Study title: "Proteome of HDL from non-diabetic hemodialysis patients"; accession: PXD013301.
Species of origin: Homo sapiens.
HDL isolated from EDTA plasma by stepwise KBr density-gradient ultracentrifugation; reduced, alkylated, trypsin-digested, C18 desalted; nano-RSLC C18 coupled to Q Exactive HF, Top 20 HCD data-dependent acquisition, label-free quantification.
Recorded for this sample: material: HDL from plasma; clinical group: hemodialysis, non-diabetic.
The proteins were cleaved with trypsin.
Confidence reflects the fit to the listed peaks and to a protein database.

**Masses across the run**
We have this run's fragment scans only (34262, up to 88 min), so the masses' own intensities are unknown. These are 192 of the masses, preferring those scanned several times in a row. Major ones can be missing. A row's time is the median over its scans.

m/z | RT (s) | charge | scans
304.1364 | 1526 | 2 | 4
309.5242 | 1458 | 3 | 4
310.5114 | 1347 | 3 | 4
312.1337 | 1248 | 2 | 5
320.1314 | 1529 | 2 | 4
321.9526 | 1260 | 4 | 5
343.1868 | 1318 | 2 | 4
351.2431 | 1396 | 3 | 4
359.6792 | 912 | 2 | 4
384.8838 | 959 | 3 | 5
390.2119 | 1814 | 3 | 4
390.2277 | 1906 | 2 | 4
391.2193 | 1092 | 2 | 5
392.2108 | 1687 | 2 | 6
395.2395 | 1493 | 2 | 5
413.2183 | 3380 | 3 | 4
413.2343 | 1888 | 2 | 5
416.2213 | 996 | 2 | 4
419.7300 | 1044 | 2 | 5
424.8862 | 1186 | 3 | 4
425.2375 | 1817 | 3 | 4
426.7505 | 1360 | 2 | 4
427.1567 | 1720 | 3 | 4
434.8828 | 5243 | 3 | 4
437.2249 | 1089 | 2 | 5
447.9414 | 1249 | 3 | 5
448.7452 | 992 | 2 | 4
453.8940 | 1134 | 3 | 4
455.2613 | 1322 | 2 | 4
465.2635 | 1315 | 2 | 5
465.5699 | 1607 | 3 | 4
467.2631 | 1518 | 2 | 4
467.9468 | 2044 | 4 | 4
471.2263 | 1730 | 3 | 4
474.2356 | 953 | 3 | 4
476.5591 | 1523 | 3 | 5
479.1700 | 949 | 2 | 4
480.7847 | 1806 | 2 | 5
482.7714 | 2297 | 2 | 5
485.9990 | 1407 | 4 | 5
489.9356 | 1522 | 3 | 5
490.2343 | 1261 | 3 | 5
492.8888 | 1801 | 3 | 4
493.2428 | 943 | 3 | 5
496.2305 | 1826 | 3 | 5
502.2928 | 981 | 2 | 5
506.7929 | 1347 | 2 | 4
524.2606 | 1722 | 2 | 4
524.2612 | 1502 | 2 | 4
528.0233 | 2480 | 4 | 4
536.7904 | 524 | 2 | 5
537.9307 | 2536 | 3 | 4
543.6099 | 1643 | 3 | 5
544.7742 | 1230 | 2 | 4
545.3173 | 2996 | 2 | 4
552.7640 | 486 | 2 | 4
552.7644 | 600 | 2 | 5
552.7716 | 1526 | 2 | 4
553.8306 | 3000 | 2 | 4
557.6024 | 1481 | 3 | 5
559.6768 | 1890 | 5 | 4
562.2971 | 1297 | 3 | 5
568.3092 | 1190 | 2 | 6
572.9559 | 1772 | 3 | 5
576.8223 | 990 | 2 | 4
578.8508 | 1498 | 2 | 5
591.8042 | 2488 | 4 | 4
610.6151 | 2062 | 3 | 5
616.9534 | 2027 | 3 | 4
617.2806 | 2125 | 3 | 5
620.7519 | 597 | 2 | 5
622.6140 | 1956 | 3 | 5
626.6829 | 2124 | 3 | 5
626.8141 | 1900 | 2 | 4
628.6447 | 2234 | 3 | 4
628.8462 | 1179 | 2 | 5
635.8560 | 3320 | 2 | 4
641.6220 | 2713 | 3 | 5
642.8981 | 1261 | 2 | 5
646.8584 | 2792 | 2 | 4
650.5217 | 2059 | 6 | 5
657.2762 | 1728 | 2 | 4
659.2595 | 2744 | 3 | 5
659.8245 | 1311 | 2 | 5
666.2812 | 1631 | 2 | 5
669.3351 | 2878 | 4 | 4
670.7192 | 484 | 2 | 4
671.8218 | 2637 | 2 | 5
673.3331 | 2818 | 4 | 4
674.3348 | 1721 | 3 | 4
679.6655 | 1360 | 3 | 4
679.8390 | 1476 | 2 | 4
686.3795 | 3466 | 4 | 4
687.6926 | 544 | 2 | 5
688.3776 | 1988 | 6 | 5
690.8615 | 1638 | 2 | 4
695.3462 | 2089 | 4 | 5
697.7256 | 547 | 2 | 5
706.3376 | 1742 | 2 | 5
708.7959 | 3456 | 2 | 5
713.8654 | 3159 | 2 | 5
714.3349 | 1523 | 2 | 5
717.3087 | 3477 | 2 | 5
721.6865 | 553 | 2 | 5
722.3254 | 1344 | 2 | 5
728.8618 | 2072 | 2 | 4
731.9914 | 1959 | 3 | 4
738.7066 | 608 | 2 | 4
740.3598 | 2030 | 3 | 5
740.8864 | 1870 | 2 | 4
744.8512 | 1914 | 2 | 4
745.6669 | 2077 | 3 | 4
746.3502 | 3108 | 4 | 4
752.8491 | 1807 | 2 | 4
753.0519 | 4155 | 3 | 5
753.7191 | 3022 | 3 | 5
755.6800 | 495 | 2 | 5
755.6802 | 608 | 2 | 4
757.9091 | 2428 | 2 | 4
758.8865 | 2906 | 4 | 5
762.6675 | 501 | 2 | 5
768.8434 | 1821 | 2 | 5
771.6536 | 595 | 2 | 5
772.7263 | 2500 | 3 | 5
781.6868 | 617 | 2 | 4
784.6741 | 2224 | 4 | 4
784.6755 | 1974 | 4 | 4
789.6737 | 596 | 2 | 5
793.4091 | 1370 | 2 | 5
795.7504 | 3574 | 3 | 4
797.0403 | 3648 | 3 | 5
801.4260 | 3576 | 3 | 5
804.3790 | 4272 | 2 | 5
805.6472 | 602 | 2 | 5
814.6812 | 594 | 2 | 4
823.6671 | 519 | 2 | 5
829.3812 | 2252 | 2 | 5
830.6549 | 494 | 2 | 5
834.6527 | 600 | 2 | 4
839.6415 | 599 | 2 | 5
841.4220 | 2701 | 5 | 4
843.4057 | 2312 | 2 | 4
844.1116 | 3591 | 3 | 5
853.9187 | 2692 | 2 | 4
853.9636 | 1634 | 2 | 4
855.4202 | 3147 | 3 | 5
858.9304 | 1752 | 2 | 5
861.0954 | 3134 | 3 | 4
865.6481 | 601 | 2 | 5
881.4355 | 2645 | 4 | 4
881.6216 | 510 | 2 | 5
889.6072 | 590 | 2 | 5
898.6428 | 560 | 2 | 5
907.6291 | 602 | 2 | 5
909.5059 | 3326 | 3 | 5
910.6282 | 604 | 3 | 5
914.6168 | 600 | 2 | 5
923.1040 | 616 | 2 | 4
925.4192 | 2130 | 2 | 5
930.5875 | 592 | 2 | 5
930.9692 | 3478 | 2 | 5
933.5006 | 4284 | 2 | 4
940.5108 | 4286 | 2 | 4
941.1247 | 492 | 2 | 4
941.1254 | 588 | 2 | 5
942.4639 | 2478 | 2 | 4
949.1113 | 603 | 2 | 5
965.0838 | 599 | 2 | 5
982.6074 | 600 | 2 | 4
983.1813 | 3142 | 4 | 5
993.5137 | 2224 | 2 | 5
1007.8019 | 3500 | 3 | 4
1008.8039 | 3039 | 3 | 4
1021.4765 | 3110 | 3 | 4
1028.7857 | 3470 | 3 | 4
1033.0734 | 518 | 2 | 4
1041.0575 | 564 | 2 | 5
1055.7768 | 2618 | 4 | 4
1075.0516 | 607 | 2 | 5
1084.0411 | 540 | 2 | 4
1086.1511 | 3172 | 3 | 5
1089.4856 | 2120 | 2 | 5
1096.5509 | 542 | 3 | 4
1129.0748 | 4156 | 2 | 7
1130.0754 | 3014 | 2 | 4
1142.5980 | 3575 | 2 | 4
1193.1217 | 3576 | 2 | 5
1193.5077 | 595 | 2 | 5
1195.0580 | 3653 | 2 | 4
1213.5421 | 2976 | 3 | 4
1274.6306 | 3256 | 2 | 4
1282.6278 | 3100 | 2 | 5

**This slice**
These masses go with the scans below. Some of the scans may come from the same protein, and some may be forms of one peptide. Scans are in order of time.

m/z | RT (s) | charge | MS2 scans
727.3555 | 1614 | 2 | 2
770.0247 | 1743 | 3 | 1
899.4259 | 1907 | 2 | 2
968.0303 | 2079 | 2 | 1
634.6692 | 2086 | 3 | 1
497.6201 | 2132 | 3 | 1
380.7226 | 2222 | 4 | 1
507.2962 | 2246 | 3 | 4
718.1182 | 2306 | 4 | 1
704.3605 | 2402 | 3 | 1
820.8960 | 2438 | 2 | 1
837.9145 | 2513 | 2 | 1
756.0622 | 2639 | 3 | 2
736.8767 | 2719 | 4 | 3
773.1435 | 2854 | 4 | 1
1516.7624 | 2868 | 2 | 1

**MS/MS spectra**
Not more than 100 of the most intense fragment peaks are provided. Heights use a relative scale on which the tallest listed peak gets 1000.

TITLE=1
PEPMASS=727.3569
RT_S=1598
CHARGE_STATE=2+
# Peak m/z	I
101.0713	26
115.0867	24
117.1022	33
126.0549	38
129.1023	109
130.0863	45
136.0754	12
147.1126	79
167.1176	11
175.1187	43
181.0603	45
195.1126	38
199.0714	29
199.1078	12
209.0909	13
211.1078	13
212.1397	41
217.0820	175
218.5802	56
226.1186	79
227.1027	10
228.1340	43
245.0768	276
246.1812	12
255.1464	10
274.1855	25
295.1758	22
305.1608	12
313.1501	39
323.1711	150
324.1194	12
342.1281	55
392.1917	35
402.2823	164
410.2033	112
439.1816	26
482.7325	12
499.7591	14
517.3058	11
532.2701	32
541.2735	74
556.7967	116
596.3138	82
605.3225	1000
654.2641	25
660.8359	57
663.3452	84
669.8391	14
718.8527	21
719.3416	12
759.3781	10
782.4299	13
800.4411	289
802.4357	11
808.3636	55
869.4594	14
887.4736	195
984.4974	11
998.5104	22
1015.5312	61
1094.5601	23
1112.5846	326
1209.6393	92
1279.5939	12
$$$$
Annotated peaks: 101.0713 (imm(Q)), 129.1023 (y1-18), 130.0863 (y1-17), 147.1126 (y1), 167.1176 (int(PP-28)), 195.1126 (int(PP)), 199.1078 (int(EP-28)), 209.0909 (int(EP-18)), 217.0820 (a2), 226.1186 (int(PQ)), 227.1027 (int(EP)), 245.0768 (b2), 246.1812 (y2), 313.1501 (int(PQS)), 323.1711 (int(PPQ)), 324.1194 (b3-18), 342.1281 (b3), 402.2823 (y3), 410.2033 (int(PPQS)), 439.1816 (b4), 499.7591 (y8-17^2), 517.3058 (y4), 556.7967 (y9^2), 596.3138 (y10-18^2), 605.3225 (y10^2), 660.8359 (y11-18^2), 669.8391 (y11^2), 782.4299 (y6-18), 800.4411 (y6), 869.4594 (y7-18), 887.4736 (y7), 998.5104 (y8-17), 1015.5312 (y8), 1112.5846 (y9), 1209.6393 (y10)
Candidates, best first: {"DEPPQSPWDRVK": "99%"}

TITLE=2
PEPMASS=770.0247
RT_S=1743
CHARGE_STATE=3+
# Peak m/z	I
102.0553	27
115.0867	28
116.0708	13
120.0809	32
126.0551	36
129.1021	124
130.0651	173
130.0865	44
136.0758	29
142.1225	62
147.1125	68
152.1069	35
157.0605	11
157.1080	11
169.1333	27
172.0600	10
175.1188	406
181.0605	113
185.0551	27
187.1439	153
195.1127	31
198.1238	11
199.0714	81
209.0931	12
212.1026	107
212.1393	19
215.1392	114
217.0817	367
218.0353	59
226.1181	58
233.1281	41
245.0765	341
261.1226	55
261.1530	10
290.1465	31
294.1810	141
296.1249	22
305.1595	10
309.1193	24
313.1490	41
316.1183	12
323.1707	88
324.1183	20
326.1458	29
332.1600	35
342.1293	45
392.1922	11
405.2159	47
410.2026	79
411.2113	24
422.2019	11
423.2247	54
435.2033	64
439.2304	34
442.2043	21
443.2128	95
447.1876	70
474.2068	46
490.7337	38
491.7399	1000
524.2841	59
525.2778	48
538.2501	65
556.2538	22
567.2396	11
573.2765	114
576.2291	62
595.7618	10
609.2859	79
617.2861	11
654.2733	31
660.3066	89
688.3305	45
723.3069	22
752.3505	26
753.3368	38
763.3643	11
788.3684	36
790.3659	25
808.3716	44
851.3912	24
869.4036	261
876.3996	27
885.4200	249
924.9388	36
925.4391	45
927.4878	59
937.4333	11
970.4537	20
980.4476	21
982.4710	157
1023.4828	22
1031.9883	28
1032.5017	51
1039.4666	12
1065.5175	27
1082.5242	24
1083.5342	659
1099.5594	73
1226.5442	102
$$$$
Annotated peaks: 102.0553 (imm(E)), 120.0809 (imm(F)), 157.1080 (y1-18), 175.1188 (y1), 290.1465 (y2), 313.1490 (int(PQS)), 323.1707 (int(PPQ)), 324.1183 (int(DEP-18)), 342.1293 (int(DEP)), 410.2026 (int(PPQS)), 443.2128 (y7^2), 491.7399 (y8^2), 573.2765 (y4), 660.3066 (y5), 788.3684 (y6), 885.4200 (y7), 937.4333 (b7-17), 982.4710 (y8), 1082.5242 (b8), 1226.5442 (y10)
Candidates, best first: {"QARHFWQQDEPPQSPWDR": "99%"}

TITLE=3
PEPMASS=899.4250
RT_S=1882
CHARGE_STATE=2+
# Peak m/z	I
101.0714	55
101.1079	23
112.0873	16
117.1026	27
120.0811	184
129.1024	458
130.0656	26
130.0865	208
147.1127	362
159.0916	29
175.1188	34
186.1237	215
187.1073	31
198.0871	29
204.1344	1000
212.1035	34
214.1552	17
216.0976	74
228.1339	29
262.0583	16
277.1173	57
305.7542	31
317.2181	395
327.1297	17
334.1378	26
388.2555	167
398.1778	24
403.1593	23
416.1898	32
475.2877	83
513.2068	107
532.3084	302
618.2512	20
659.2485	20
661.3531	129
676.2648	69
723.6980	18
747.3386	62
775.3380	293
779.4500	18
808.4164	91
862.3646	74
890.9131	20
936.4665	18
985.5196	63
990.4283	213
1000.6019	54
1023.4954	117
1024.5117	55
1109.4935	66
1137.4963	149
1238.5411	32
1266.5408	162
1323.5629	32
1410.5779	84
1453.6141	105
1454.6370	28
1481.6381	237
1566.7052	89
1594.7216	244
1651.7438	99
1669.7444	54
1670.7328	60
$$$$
Annotated peaks: 101.0714 (imm(Q)), 101.1079 (imm(K)), 112.0873 (imm(R-17)), 120.0811 (imm(F)), 129.1024 (y1-18), 130.0865 (y1-17), 147.1127 (y1), 186.1237 (y2-18), 187.1073 (y2-17), 198.0871 (int(SQ-18)), 204.1344 (y2), 216.0976 (int(SQ)), 277.1173 (int(FE)), 317.2181 (y3), 334.1378 (int(FEG)), 388.2555 (y4), 398.1778 (b4-18), 416.1898 (b4), 475.2877 (y5), 513.2068 (b5), 532.3084 (y6), 659.2485 (b6-17), 661.3531 (y7), 676.2648 (b6), 747.3386 (a7), 775.3380 (b7), 808.4164 (y8), 862.3646 (b8), 890.9131 (precursor-17^2), 990.4283 (b9), 1137.4963 (b10), 1238.5411 (a11), 1266.5408 (b11), 1323.5629 (b12), 1410.5779 (b13), 1481.6381 (b14), 1594.7216 (b15), 1651.7438 (b16)
Candidates, best first: {"DSGRD[-18.0106]YVSQFEGSALGK": "55%", "D[-18.0106]SGRDYVSQFEGSALGK": "25%", "DS[-18.0106]GRDYVSQFEGSALGK": "10%"}
The peaks do not settle the modification site.

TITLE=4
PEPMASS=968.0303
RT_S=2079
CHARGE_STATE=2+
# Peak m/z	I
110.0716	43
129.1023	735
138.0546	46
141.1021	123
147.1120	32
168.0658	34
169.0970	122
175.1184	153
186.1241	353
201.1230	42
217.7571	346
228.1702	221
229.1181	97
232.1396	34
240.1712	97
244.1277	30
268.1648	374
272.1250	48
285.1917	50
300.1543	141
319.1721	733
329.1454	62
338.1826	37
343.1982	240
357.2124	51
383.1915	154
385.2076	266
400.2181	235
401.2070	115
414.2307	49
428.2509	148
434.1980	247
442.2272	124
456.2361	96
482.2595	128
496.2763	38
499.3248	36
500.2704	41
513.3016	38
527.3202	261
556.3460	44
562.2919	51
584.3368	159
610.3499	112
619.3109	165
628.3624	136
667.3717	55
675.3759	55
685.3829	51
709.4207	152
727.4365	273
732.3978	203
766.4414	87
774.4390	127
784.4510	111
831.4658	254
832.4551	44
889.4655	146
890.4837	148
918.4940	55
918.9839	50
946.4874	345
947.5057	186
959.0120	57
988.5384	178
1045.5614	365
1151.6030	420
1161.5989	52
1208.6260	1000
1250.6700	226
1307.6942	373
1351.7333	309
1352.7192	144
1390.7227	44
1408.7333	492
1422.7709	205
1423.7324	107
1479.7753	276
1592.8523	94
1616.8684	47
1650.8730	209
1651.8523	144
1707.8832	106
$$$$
Annotated peaks: 175.1184 (y1), 232.1396 (y2), 268.1648 (b2-17), 285.1917 (b2), 300.1543 (int(DLA)), 319.1721 (y3), 357.2124 (int(LKD)), 383.1915 (b3-17), 400.2181 (b3), 414.2307 (int(K[+57.0215]DL)), 434.1980 (y4), 496.2763 (b4-17), 513.3016 (b4), 556.3460 (a5), 562.2919 (y5), 584.3368 (b5), 667.3717 (b6-18), 675.3759 (y6), 685.3829 (b6), 766.4414 (b7-18), 774.4390 (y7), 784.4510 (b7), 889.4655 (y8), 918.4940 (y16^2), 947.5057 (b8), 959.0120 (precursor-18^2), 988.5384 (y9), 1151.6030 (y10), 1161.5989 (b10), 1250.6700 (y11), 1351.7333 (y12), 1422.7709 (y13), 1616.8684 (b14), 1650.8730 (y15)
Candidates, best first: {"VK[+57.0215]DLATVYVDVLKDSGR": "55%", "[+57.0215]-VKDLATVYVDVLKDSGR": "5%", "VKD[+57.0215]LATVYVDVLKDSGR": "5%"}
The peaks do not settle the modification site.

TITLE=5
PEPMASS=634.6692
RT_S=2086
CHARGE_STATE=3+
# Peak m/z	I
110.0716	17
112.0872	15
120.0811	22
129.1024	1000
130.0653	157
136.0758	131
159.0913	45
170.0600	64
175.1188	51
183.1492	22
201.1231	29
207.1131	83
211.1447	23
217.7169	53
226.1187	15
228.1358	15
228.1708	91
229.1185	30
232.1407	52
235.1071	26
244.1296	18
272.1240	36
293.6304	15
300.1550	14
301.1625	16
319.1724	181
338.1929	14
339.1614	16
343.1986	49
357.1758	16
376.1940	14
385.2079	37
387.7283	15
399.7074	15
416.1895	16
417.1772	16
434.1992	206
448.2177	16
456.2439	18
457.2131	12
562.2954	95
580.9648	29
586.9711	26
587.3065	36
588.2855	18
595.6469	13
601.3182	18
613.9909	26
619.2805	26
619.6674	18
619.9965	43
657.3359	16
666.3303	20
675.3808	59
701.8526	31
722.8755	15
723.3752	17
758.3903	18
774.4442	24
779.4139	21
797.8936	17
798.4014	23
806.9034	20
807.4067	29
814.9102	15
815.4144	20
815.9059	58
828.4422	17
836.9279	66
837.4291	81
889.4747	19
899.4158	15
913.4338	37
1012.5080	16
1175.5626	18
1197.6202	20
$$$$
Annotated peaks: 112.0872 (imm(R-17)), 136.0758 (imm(Y)), 175.1188 (y1), 211.1447 (b2-17), 228.1708 (b2), 232.1407 (y2), 300.1550 (int(DLA)), 301.1625 (y3-18), 319.1724 (y3), 338.1929 (y6^2), 343.1986 (b3), 387.7283 (y7^2), 416.1895 (y4-18), 417.1772 (y4-17), 434.1992 (y4), 448.2177 (y8-18^2), 562.2954 (y5), 588.2855 (y10^2), 675.3808 (y6), 774.4442 (y7), 913.4338 (y8), 1012.5080 (y9), 1175.5626 (y10)
Candidates, best first: {"VKDLATVYVDVLKDSGR + an aluminium ion in place of three protons (+23.958 Da) (site open)": "90%"}

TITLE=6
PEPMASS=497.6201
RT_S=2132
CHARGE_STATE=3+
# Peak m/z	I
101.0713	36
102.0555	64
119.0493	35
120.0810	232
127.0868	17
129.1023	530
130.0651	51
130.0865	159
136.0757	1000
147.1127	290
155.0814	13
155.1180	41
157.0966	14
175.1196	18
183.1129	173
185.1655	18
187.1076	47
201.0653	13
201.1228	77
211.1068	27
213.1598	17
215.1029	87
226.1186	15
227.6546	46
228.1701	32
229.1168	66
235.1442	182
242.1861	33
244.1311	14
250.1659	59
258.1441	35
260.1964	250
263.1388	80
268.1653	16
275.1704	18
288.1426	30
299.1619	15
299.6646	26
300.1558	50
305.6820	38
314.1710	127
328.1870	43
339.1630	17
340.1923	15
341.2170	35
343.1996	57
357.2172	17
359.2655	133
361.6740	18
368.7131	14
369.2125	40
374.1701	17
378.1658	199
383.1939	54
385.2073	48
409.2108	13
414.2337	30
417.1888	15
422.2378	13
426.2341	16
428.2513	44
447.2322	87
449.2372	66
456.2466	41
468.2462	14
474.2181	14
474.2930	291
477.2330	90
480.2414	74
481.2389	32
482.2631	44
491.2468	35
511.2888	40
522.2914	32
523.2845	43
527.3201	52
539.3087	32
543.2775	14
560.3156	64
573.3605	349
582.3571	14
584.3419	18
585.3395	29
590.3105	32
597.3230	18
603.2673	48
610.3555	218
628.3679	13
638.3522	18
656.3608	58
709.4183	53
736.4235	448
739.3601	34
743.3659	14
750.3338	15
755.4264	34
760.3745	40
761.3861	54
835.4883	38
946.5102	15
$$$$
Annotated peaks: 129.1023 (y1-18), 130.0865 (y1-17), 136.0757 (imm(Y)), 147.1127 (y1), 185.1655 (int(VL-28)), 187.1076 (int(VD-28)), 201.1228 (int(DL-28)), 213.1598 (int(VL)), 215.1029 (int(VD)), 228.1701 (b2), 229.1168 (int(DL)), 235.1442 (int(VY-28)), 242.1861 (y2-18), 244.1311 (int(KD)), 260.1964 (y2), 263.1388 (int(VY)), 300.1558 (int(DLA)), 314.1710 (int(LAT[+27.9949])), 328.1870 (int(DVL)), 343.1996 (b3), 359.2655 (y3), 368.7131 (y6^2), 369.2125 (b7-18^2), 378.1658 (int(YVD)), 428.2513 (int(KDLA)), 474.2930 (y4), 477.2330 (int(VYVD)), 491.2468 (int(T[+27.9949]VYV)), 527.3201 (b5), 573.3605 (y5), 628.3679 (a6), 638.3522 (b6-18), 656.3608 (b6), 736.4235 (y6), 755.4264 (b7), 835.4883 (y7)
Candidates, best first: {"VKDLAT[+27.9949]VYVDVLK": "90%"}

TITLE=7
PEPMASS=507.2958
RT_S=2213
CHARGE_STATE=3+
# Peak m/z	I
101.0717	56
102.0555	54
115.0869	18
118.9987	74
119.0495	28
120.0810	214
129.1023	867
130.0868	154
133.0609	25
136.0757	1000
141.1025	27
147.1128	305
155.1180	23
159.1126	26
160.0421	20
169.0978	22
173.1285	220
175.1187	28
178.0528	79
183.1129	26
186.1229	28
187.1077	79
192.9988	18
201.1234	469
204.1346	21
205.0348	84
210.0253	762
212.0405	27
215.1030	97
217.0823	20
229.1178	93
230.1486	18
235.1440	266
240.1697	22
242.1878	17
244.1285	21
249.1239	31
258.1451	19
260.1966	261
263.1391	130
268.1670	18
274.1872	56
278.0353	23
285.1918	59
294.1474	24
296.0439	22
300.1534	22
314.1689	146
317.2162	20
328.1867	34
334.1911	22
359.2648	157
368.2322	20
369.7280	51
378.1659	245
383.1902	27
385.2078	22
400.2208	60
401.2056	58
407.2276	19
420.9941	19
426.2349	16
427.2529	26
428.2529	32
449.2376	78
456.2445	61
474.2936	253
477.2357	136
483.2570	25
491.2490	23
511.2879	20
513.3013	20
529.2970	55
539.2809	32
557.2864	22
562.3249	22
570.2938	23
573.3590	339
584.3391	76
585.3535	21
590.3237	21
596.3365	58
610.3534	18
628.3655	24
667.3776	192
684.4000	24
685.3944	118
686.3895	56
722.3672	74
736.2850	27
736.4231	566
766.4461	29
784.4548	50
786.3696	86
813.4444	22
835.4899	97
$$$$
Annotated peaks: 129.1023 (a1), 130.0868 (y1-17), 136.0757 (imm(Y)), 147.1128 (y1), 173.1285 (int(TV-28)), 183.1129 (int(TV-18)), 187.1077 (int(VD-28)), 201.1234 (int(TV)), 215.1030 (int(VD)), 229.1178 (int(DL)), 235.1440 (int(VY-28)), 242.1878 (y2-18), 244.1285 (int(KD)), 260.1966 (y2), 263.1391 (int(VY)), 268.1670 (b2-17), 285.1918 (b2), 300.1534 (int(DLA)), 314.1689 (int(VDV)), 328.1867 (int(DVL)), 334.1911 (b6-18^2), 359.2648 (y3), 378.1659 (int(YVD)), 383.1902 (b3-17), 400.2208 (b3), 401.2056 (int(DLAT)), 427.2529 (int(VDVL)), 428.2529 (int(KDLA)), 474.2936 (y4), 477.2357 (int(VYVD)), 513.3013 (b4), 573.3590 (y5), 584.3391 (b5), 667.3776 (b6-18), 736.4231 (y6), 766.4461 (b7-18), 784.4548 (b7), 835.4899 (y7)
Candidates, best first: {"[+57.0215]-VKDLATVYVDVLK": "45%", "VK[+57.0215]DLATVYVDVLK": "30%"}
The peaks do not settle the modification site.

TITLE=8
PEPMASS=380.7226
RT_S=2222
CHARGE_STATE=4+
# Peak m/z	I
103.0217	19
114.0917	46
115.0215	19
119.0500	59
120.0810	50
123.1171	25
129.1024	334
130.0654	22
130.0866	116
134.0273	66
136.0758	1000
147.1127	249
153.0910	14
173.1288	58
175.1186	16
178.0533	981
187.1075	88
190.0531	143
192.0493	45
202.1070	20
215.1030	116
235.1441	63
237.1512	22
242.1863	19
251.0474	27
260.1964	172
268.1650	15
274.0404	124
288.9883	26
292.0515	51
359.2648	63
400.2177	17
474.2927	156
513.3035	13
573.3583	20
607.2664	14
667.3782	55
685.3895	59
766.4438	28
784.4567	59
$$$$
Compared with scan 6, this peptide measures about 29.02 Da heavier. Shared peaks include that scan's y1, y2, y3, y4 and y5. Shifted by that mass: that scan's b6 to 685.3895, b7 to 784.4567.
Annotated peaks: 129.1024 (a1), 130.0866 (y1-17), 136.0758 (imm(Y)), 147.1127 (y1), 187.1075 (int(VD-28)), 215.1030 (int(VD)), 242.1863 (y2-18), 260.1964 (y2), 268.1650 (b2-17), 359.2648 (y3), 400.2177 (b3), 474.2927 (y4), 513.3035 (b4), 573.3583 (y5), 667.3782 (b6-18), 685.3895 (b6), 766.4438 (b7-18), 784.4567 (b7)
Candidates, best first: {"[+57.0215]-VKDLATVYVDVLK": "55%", "VK[+57.0215]DLATVYVDVLK": "15%"}
The peaks do not settle the modification site.

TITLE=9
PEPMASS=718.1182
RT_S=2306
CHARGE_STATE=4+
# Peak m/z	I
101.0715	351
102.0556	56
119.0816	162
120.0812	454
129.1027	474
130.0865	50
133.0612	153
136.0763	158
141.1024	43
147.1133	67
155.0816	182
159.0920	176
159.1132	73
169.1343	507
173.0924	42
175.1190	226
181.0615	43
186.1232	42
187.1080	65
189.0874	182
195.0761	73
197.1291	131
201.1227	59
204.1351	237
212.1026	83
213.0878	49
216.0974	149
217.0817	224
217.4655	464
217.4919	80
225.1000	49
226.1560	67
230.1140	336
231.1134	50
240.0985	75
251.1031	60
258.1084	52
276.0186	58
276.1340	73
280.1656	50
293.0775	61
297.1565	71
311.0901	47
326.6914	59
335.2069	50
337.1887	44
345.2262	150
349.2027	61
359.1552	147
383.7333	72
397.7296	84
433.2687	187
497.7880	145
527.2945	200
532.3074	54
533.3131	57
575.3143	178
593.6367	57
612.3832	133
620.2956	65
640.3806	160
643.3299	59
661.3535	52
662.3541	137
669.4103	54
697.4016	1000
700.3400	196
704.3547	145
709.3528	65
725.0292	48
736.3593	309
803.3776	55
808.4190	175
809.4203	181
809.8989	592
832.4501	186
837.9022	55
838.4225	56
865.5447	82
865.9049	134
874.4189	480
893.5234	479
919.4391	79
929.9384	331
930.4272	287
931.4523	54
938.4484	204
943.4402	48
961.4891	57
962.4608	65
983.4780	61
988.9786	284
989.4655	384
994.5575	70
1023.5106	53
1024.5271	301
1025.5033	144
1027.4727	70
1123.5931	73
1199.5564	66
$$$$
Annotated peaks: 101.0715 (imm(Q)), 102.0556 (imm(E)), 120.0812 (imm(F)), 155.0816 (int(GP)), 159.0920 (imm(W)), 169.1343 (int(PV-28)), 175.1190 (y1), 197.1291 (int(PV)), 201.1227 (int(VT)), 212.1026 (int(TQ-18)), 230.1140 (int(TQ)), 240.0985 (int(EQ-18)), 258.1084 (int(EQ)), 345.2262 (y3), 349.2027 (b6^2), 359.1552 (int(TQE)), 397.7296 (b7^2), 497.7880 (b9^2), 527.2945 (b4), 575.3143 (y5), 612.3832 (a5), 640.3806 (b5), 643.3299 (y11^2), 697.4016 (b6), 704.3547 (y6), 725.0292 (y18^3), 736.3593 (y12^2), 809.8989 (y13^2), 832.4501 (y7), 865.9049 (y14-17^2), 874.4189 (y14^2), 893.5234 (b8), 929.9384 (y15-17^2), 938.4484 (y15^2), 961.4891 (y8), 988.9786 (y16^2), 994.5575 (b9)
Candidates, best first: {"LREQLGPVTQEFWD[-18.0106]NLEKETEGLR": "80%", "LREQLGPVTQEFWDNLE[-18.0106]KETEGLR": "5%"}
The peaks do not settle the modification site.

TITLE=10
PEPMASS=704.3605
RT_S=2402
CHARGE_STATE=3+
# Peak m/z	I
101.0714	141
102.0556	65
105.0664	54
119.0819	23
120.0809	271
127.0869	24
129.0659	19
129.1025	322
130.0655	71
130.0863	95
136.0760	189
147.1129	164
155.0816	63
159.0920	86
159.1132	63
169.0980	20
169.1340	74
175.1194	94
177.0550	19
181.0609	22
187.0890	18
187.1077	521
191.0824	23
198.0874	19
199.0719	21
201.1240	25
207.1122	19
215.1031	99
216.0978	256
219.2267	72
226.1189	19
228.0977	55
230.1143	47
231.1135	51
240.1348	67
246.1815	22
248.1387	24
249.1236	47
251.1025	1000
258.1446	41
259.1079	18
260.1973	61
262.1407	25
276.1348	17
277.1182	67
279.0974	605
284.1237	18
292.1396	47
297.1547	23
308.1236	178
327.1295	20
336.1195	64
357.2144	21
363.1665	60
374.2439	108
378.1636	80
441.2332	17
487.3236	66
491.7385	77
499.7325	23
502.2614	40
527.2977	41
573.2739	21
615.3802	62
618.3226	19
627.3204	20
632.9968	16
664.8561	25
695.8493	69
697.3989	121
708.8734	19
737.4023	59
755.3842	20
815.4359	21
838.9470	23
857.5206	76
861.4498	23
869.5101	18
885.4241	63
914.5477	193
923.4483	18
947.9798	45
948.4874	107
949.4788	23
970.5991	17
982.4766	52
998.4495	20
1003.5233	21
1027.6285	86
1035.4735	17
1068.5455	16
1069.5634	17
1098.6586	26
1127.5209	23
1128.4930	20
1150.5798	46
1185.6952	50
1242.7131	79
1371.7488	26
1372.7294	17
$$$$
Annotated peaks: 101.0714 (imm(Q)), 102.0556 (imm(E)), 120.0809 (imm(F)), 129.1025 (y1-18), 130.0863 (y1-17), 136.0760 (imm(Y)), 147.1129 (y1), 159.1132 (int(VS-28)), 169.0980 (int(VS-18)), 187.1077 (int(VS)), 198.0874 (int(SQ-18)), 216.0978 (int(SQ)), 248.1387 (int(QF-28)), 249.1236 (int(FE-28)), 251.1025 (a2), 259.1079 (int(FE-18)), 260.1973 (y2), 276.1348 (int(QF)), 277.1182 (int(FE)), 279.0974 (b2), 357.2144 (y3-17), 363.1665 (int(SQF)), 374.2439 (y3), 378.1636 (b3), 487.3236 (y4), 615.3802 (y5), 815.4359 (y14-17^2), 857.5206 (y6), 914.5477 (y7), 1027.6285 (y8), 1098.6586 (y9), 1185.6952 (y10), 1242.7131 (y11), 1371.7488 (y12)
Candidates, best first: {"DYVSQFEGSALGK[+114.0317]QLNLK": "90%"}

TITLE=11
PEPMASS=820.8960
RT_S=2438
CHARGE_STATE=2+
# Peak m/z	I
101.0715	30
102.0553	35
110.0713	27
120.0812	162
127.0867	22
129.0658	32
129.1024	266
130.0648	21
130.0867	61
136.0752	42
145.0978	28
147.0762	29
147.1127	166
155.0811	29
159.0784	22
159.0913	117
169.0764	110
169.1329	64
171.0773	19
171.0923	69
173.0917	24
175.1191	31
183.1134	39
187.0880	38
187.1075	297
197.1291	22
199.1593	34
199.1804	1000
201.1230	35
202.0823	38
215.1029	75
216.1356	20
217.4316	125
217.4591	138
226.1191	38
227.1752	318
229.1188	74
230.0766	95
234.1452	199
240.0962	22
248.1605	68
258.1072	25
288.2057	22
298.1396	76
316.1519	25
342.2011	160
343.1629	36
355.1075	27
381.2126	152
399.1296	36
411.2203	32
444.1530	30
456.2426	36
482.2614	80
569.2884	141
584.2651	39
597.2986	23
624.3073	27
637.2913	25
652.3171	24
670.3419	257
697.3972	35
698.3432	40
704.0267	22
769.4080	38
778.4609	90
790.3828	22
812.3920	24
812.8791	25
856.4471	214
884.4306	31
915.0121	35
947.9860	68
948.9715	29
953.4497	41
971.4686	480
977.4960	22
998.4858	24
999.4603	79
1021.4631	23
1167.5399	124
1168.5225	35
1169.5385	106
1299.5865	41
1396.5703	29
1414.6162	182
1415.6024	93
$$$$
Annotated peaks: 120.0812 (imm(F)), 129.1024 (y1-18), 130.0867 (y1-17), 147.1127 (y1), 159.0913 (imm(W)), 183.1134 (int(VT-18)), 187.1075 (int(S[+27.9949]V-28)), 199.1804 (a2), 201.1230 (int(VT)), 202.0823 (int(DN-28)), 215.1029 (int(S[+27.9949]V)), 216.1356 (y2-18), 227.1752 (b2), 229.1188 (int(LD)), 230.0766 (int(DN)), 234.1452 (y2), 298.1396 (int(S[+27.9949]VT-18)), 316.1519 (int(S[+27.9949]VT)), 342.2011 (b3), 343.1629 (int(LDN)), 381.2126 (y3), 456.2426 (b4), 482.2614 (y4), 569.2884 (y5), 584.2651 (y10-18^2), 624.3073 (b5-18), 670.3419 (y6), 769.4080 (y7), 812.3920 (precursor-17^2), 884.4306 (y8), 953.4497 (b8-18), 999.4603 (y9), 1167.5399 (y10-18), 1168.5225 (y10-17), 1299.5865 (y11), 1414.6162 (y12)
Candidates, best first: {"LLDNWDS[+27.9949]VTSTFSK": "65%"}

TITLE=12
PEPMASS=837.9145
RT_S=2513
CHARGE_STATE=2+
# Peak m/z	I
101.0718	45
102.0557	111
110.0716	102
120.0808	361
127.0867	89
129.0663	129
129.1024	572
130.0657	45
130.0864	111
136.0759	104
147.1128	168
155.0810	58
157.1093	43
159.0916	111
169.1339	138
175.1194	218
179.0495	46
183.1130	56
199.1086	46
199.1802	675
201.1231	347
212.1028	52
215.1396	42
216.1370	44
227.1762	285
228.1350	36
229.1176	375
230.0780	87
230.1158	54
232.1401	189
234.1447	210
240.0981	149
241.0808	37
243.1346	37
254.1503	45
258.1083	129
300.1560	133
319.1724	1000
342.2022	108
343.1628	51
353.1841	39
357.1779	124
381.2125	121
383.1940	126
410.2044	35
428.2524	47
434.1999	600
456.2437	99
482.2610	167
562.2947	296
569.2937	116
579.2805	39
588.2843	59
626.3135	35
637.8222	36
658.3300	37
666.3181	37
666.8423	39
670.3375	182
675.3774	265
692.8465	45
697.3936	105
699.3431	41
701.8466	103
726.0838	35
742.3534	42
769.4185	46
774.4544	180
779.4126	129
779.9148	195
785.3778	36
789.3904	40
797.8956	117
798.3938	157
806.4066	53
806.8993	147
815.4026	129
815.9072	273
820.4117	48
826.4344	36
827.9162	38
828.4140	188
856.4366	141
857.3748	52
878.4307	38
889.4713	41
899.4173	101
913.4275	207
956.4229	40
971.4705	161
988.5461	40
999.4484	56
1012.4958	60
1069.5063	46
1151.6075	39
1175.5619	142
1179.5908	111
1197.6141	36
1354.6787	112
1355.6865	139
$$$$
Compared with scan 5, the neutral mass is about 227.17 Da lighter. The peaks in common include that scan's y4, y5, y6, y7, y8, y9, y10 and y10^2.
Annotated peaks: 136.0759 (imm(Y)), 157.1093 (y1-18), 175.1194 (y1), 201.1231 (a2), 229.1176 (b2), 232.1401 (y2), 300.1560 (b3), 319.1724 (y3), 383.1940 (b4-18), 434.1999 (y4), 482.2610 (b5-18), 562.2947 (y5), 579.2805 (y10-18^2), 588.2843 (y10^2), 637.8222 (y11^2), 675.3774 (y6), 742.3534 (b14-17^2), 774.4544 (y7), 913.4275 (y8), 1012.4958 (y9), 1175.5619 (y10)
Candidates, best first: {"DLATVYVDVLKDSGR with an aluminium ion in place of three protons (+23.958 Da); the site is not settled": "90%"}

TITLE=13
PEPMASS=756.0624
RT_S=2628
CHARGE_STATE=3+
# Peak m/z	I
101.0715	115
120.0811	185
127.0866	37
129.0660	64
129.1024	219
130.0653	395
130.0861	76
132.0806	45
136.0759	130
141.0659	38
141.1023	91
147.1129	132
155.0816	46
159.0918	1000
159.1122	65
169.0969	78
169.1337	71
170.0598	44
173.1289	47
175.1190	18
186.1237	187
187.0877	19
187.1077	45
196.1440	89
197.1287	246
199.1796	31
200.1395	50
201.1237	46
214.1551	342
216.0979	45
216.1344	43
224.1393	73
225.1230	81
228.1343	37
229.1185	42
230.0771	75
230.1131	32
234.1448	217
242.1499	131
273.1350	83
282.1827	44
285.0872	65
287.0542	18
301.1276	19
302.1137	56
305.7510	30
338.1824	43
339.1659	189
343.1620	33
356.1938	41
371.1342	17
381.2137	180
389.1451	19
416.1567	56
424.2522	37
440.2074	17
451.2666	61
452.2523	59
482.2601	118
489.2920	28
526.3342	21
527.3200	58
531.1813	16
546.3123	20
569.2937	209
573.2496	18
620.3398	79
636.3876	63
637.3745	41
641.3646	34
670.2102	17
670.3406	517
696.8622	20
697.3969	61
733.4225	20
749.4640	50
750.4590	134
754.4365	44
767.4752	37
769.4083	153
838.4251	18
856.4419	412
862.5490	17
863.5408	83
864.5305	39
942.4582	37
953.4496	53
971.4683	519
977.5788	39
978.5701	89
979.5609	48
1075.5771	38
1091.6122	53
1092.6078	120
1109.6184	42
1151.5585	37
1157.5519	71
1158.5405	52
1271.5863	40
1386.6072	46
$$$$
Annotated peaks: no assignments
Candidates, best first: unassigned

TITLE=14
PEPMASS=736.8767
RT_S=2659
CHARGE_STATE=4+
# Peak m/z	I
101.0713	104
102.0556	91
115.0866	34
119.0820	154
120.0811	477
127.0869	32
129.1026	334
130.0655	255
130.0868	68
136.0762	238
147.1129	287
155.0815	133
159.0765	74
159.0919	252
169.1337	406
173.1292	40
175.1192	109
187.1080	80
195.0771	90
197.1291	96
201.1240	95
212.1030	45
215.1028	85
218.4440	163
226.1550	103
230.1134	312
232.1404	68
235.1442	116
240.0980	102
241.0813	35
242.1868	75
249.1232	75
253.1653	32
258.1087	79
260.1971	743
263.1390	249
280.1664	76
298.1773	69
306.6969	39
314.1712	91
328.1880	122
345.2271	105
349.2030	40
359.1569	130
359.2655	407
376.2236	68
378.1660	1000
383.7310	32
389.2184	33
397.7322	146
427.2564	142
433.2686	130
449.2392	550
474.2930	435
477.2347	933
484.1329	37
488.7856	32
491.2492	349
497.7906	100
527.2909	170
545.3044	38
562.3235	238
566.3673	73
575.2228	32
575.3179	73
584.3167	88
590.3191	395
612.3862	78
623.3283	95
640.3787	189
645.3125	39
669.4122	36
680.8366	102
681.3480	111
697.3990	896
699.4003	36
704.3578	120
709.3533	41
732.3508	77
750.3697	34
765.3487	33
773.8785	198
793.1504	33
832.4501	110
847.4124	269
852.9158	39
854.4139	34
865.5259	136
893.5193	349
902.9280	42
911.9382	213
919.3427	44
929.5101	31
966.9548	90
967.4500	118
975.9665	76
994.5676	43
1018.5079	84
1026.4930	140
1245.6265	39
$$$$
Annotated peaks: 101.0713 (imm(Q)), 102.0556 (imm(E)), 120.0811 (imm(F)), 127.0869 (b2-17^2), 159.0919 (imm(W)), 175.1192 (y1), 253.1653 (b2-17), 280.1664 (int(PVT-18)), 298.1773 (int(PVT)), 345.2271 (y3), 349.2030 (b6^2), 359.1569 (int(TQE)), 389.2184 (b7-17^2), 397.7322 (b7^2), 488.7856 (b9-18^2), 497.7906 (b9^2), 527.2909 (b4), 575.3179 (y5), 612.3862 (a5), 623.3283 (y10^2), 640.3787 (b5), 680.8366 (y11^2), 697.3990 (b6), 704.3578 (y6), 773.8785 (y12^2), 832.4501 (y7), 847.4124 (y13^2), 865.5259 (a8), 893.5193 (b8), 902.9280 (y14-18^2), 911.9382 (y14^2), 966.9548 (y15-18^2), 967.4500 (y15-17^2), 975.9665 (y15^2), 994.5676 (b9), 1018.5079 (y8), 1026.4930 (y16^2), 1245.6265 (y10)
Candidates, best first: {"LREQLGPVTQEFWDNLE[+57.0215]KETEGLR": "85%"}

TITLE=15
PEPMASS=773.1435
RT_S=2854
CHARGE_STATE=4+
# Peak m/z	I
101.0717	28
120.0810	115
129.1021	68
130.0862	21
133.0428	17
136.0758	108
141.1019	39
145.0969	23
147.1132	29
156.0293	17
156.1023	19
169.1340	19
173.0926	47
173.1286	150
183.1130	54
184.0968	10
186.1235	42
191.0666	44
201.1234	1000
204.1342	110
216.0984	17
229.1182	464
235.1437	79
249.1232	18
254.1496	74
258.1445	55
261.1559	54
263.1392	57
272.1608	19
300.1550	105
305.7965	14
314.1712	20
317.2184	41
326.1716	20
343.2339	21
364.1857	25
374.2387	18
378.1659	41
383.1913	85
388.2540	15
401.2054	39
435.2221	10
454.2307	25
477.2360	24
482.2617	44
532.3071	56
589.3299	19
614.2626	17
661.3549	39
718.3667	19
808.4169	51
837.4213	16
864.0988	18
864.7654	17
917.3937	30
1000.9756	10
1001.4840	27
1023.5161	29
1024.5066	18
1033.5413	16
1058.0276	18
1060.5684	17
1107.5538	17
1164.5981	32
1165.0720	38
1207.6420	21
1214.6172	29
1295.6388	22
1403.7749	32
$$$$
Annotated peaks: 101.0717 (imm(Q)), 120.0810 (imm(F)), 129.1021 (y1-18), 130.0862 (y1-17), 136.0758 (imm(Y)), 145.0969 (int(AT-28)), 147.1132 (y1), 173.0926 (int(AT)), 186.1235 (y2-18), 201.1234 (a2), 204.1342 (y2), 216.0984 (int(SQ)), 229.1182 (b2), 235.1437 (int(VY-28)), 258.1445 (y6-17^2), 263.1392 (int(VY)), 272.1608 (a3), 300.1550 (b3), 314.1712 (int(VDV)), 317.2184 (y3), 364.1857 (int(TVY)), 378.1659 (int(YVD)), 383.1913 (b4-18), 388.2540 (y4), 401.2054 (b4), 435.2221 (int(ATVY)), 477.2360 (int(VYVD)), 482.2617 (b5-18), 532.3071 (y6), 661.3549 (y7), 808.4169 (y8), 864.0988 (y23^3), 1000.9756 (y18^2), 1023.5161 (y10), 1164.5981 (y21^2), 1295.6388 (y23^2)
Candidates, best first: {"DLATVYVDVLK[+57.0215]DSGRDYVSQFEGSALGK": "30%", "DLATVYVDVLKD[+57.0215]SGRDYVSQFEGSALGK": "15%", "DLATVYVDVLKDSGRD[+57.0215]YVSQFEGSALGK": "15%", "DLATVYVD[+57.0215]VLKDSGRDYVSQFEGSALGK": "5%"}
The peaks do not settle the modification site.

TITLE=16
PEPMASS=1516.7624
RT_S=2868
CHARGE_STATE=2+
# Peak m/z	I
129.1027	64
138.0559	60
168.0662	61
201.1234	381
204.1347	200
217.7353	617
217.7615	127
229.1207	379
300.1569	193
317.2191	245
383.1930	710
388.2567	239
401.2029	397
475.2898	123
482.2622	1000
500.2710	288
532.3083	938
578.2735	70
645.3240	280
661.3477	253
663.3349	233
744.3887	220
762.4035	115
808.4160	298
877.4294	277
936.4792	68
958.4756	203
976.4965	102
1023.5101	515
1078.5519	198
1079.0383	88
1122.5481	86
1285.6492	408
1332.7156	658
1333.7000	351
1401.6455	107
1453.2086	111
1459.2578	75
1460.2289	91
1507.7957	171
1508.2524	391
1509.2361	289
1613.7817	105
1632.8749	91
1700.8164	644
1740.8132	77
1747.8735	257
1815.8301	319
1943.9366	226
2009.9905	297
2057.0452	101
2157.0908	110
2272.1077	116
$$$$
Annotated peaks: 129.1027 (y1-18), 201.1234 (a2), 204.1347 (y2), 229.1207 (b2), 300.1569 (b3), 317.2191 (y3), 383.1930 (b4-18), 388.2567 (y4), 401.2029 (b4), 475.2898 (y5), 482.2622 (b5-18), 500.2710 (b5), 532.3083 (y6), 645.3240 (b6-18), 661.3477 (y7), 663.3349 (b6), 744.3887 (b7-18), 762.4035 (b7), 808.4160 (y8), 877.4294 (b8), 936.4792 (y9), 958.4756 (b9-18), 976.4965 (b9), 1023.5101 (y10), 1078.5519 (y20^2), 1285.6492 (y12), 1332.7156 (b12), 1459.2578 (y27^2), 1508.2524 (precursor-17^2), 1613.7817 (y15), 1632.8749 (b15), 1700.8164 (y16), 1747.8735 (b16), 1815.8301 (y17), 1943.9366 (y18), 2009.9905 (b18), 2057.0452 (y19)
Candidates, best first: {"DLATVYVDVLKDSGRDYVSQFEGSALGK": "99%"}

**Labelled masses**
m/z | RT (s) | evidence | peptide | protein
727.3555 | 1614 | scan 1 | DEPPQSPWDRVK | APOA1
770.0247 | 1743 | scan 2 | QARHFWQQDEPPQSPWDR | APOA1
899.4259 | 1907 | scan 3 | DSGRD[-18.0106]YVSQFEGSALGK (site uncertain) | APOA1
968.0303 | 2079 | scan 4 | VK[+57.0215]DLATVYVDVLKDSGR (uncertain) | APOA1, if the peptide is right
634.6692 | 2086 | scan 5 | VKDLATVYVDVLKDSGR, carrying an aluminium ion in place of three protons (+23.958 Da) at an undetermined site | APOA1
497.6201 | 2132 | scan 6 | VKDLAT[+27.9949]VYVDVLK | APOA1
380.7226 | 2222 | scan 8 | [+57.0215]-VKDLATVYVDVLK (uncertain) | APOA1, if the peptide is right
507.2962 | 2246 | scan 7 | [+57.0215]-VKDLATVYVDVLK (only a guess) | APOA1, if the peptide is right
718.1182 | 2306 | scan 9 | LREQLGPVTQEFWD[-18.0106]NLEKETEGLR (site uncertain) | APOA1
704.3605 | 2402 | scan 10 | DYVSQFEGSALGK[+114.0317]QLNLK | APOA1
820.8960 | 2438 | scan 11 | LLDNWDS[+27.9949]VTSTFSK (uncertain) | APOA1, if the peptide is right
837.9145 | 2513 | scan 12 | DLATVYVDVLKDSGR, carrying an aluminium ion in place of three protons (+23.958 Da) at an undetermined site | APOA1
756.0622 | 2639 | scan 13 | unknown | -
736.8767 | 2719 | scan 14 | LREQLGPVTQEFWDNLE[+57.0215]KETEGLR | APOA1
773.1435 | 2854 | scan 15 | DLATVYVDVLK[+57.0215]DSGRDYVSQFEGSALGK (only a guess) | APOA1, if the peptide is right
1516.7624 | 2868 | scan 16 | DLATVYVDVLKDSGRDYVSQFEGSALGK | APOA1

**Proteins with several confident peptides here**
- Scans 1, 2, 3, 5, 6, 9, 10, 12, 14 and 16: 9 peptides of Apolipoprotein A-I (APOA1, P02647). These scans cover residues 17-69 and 84-107 of its 267 residues. Scans 4, 7, 8, 11 and 15 may belong here too.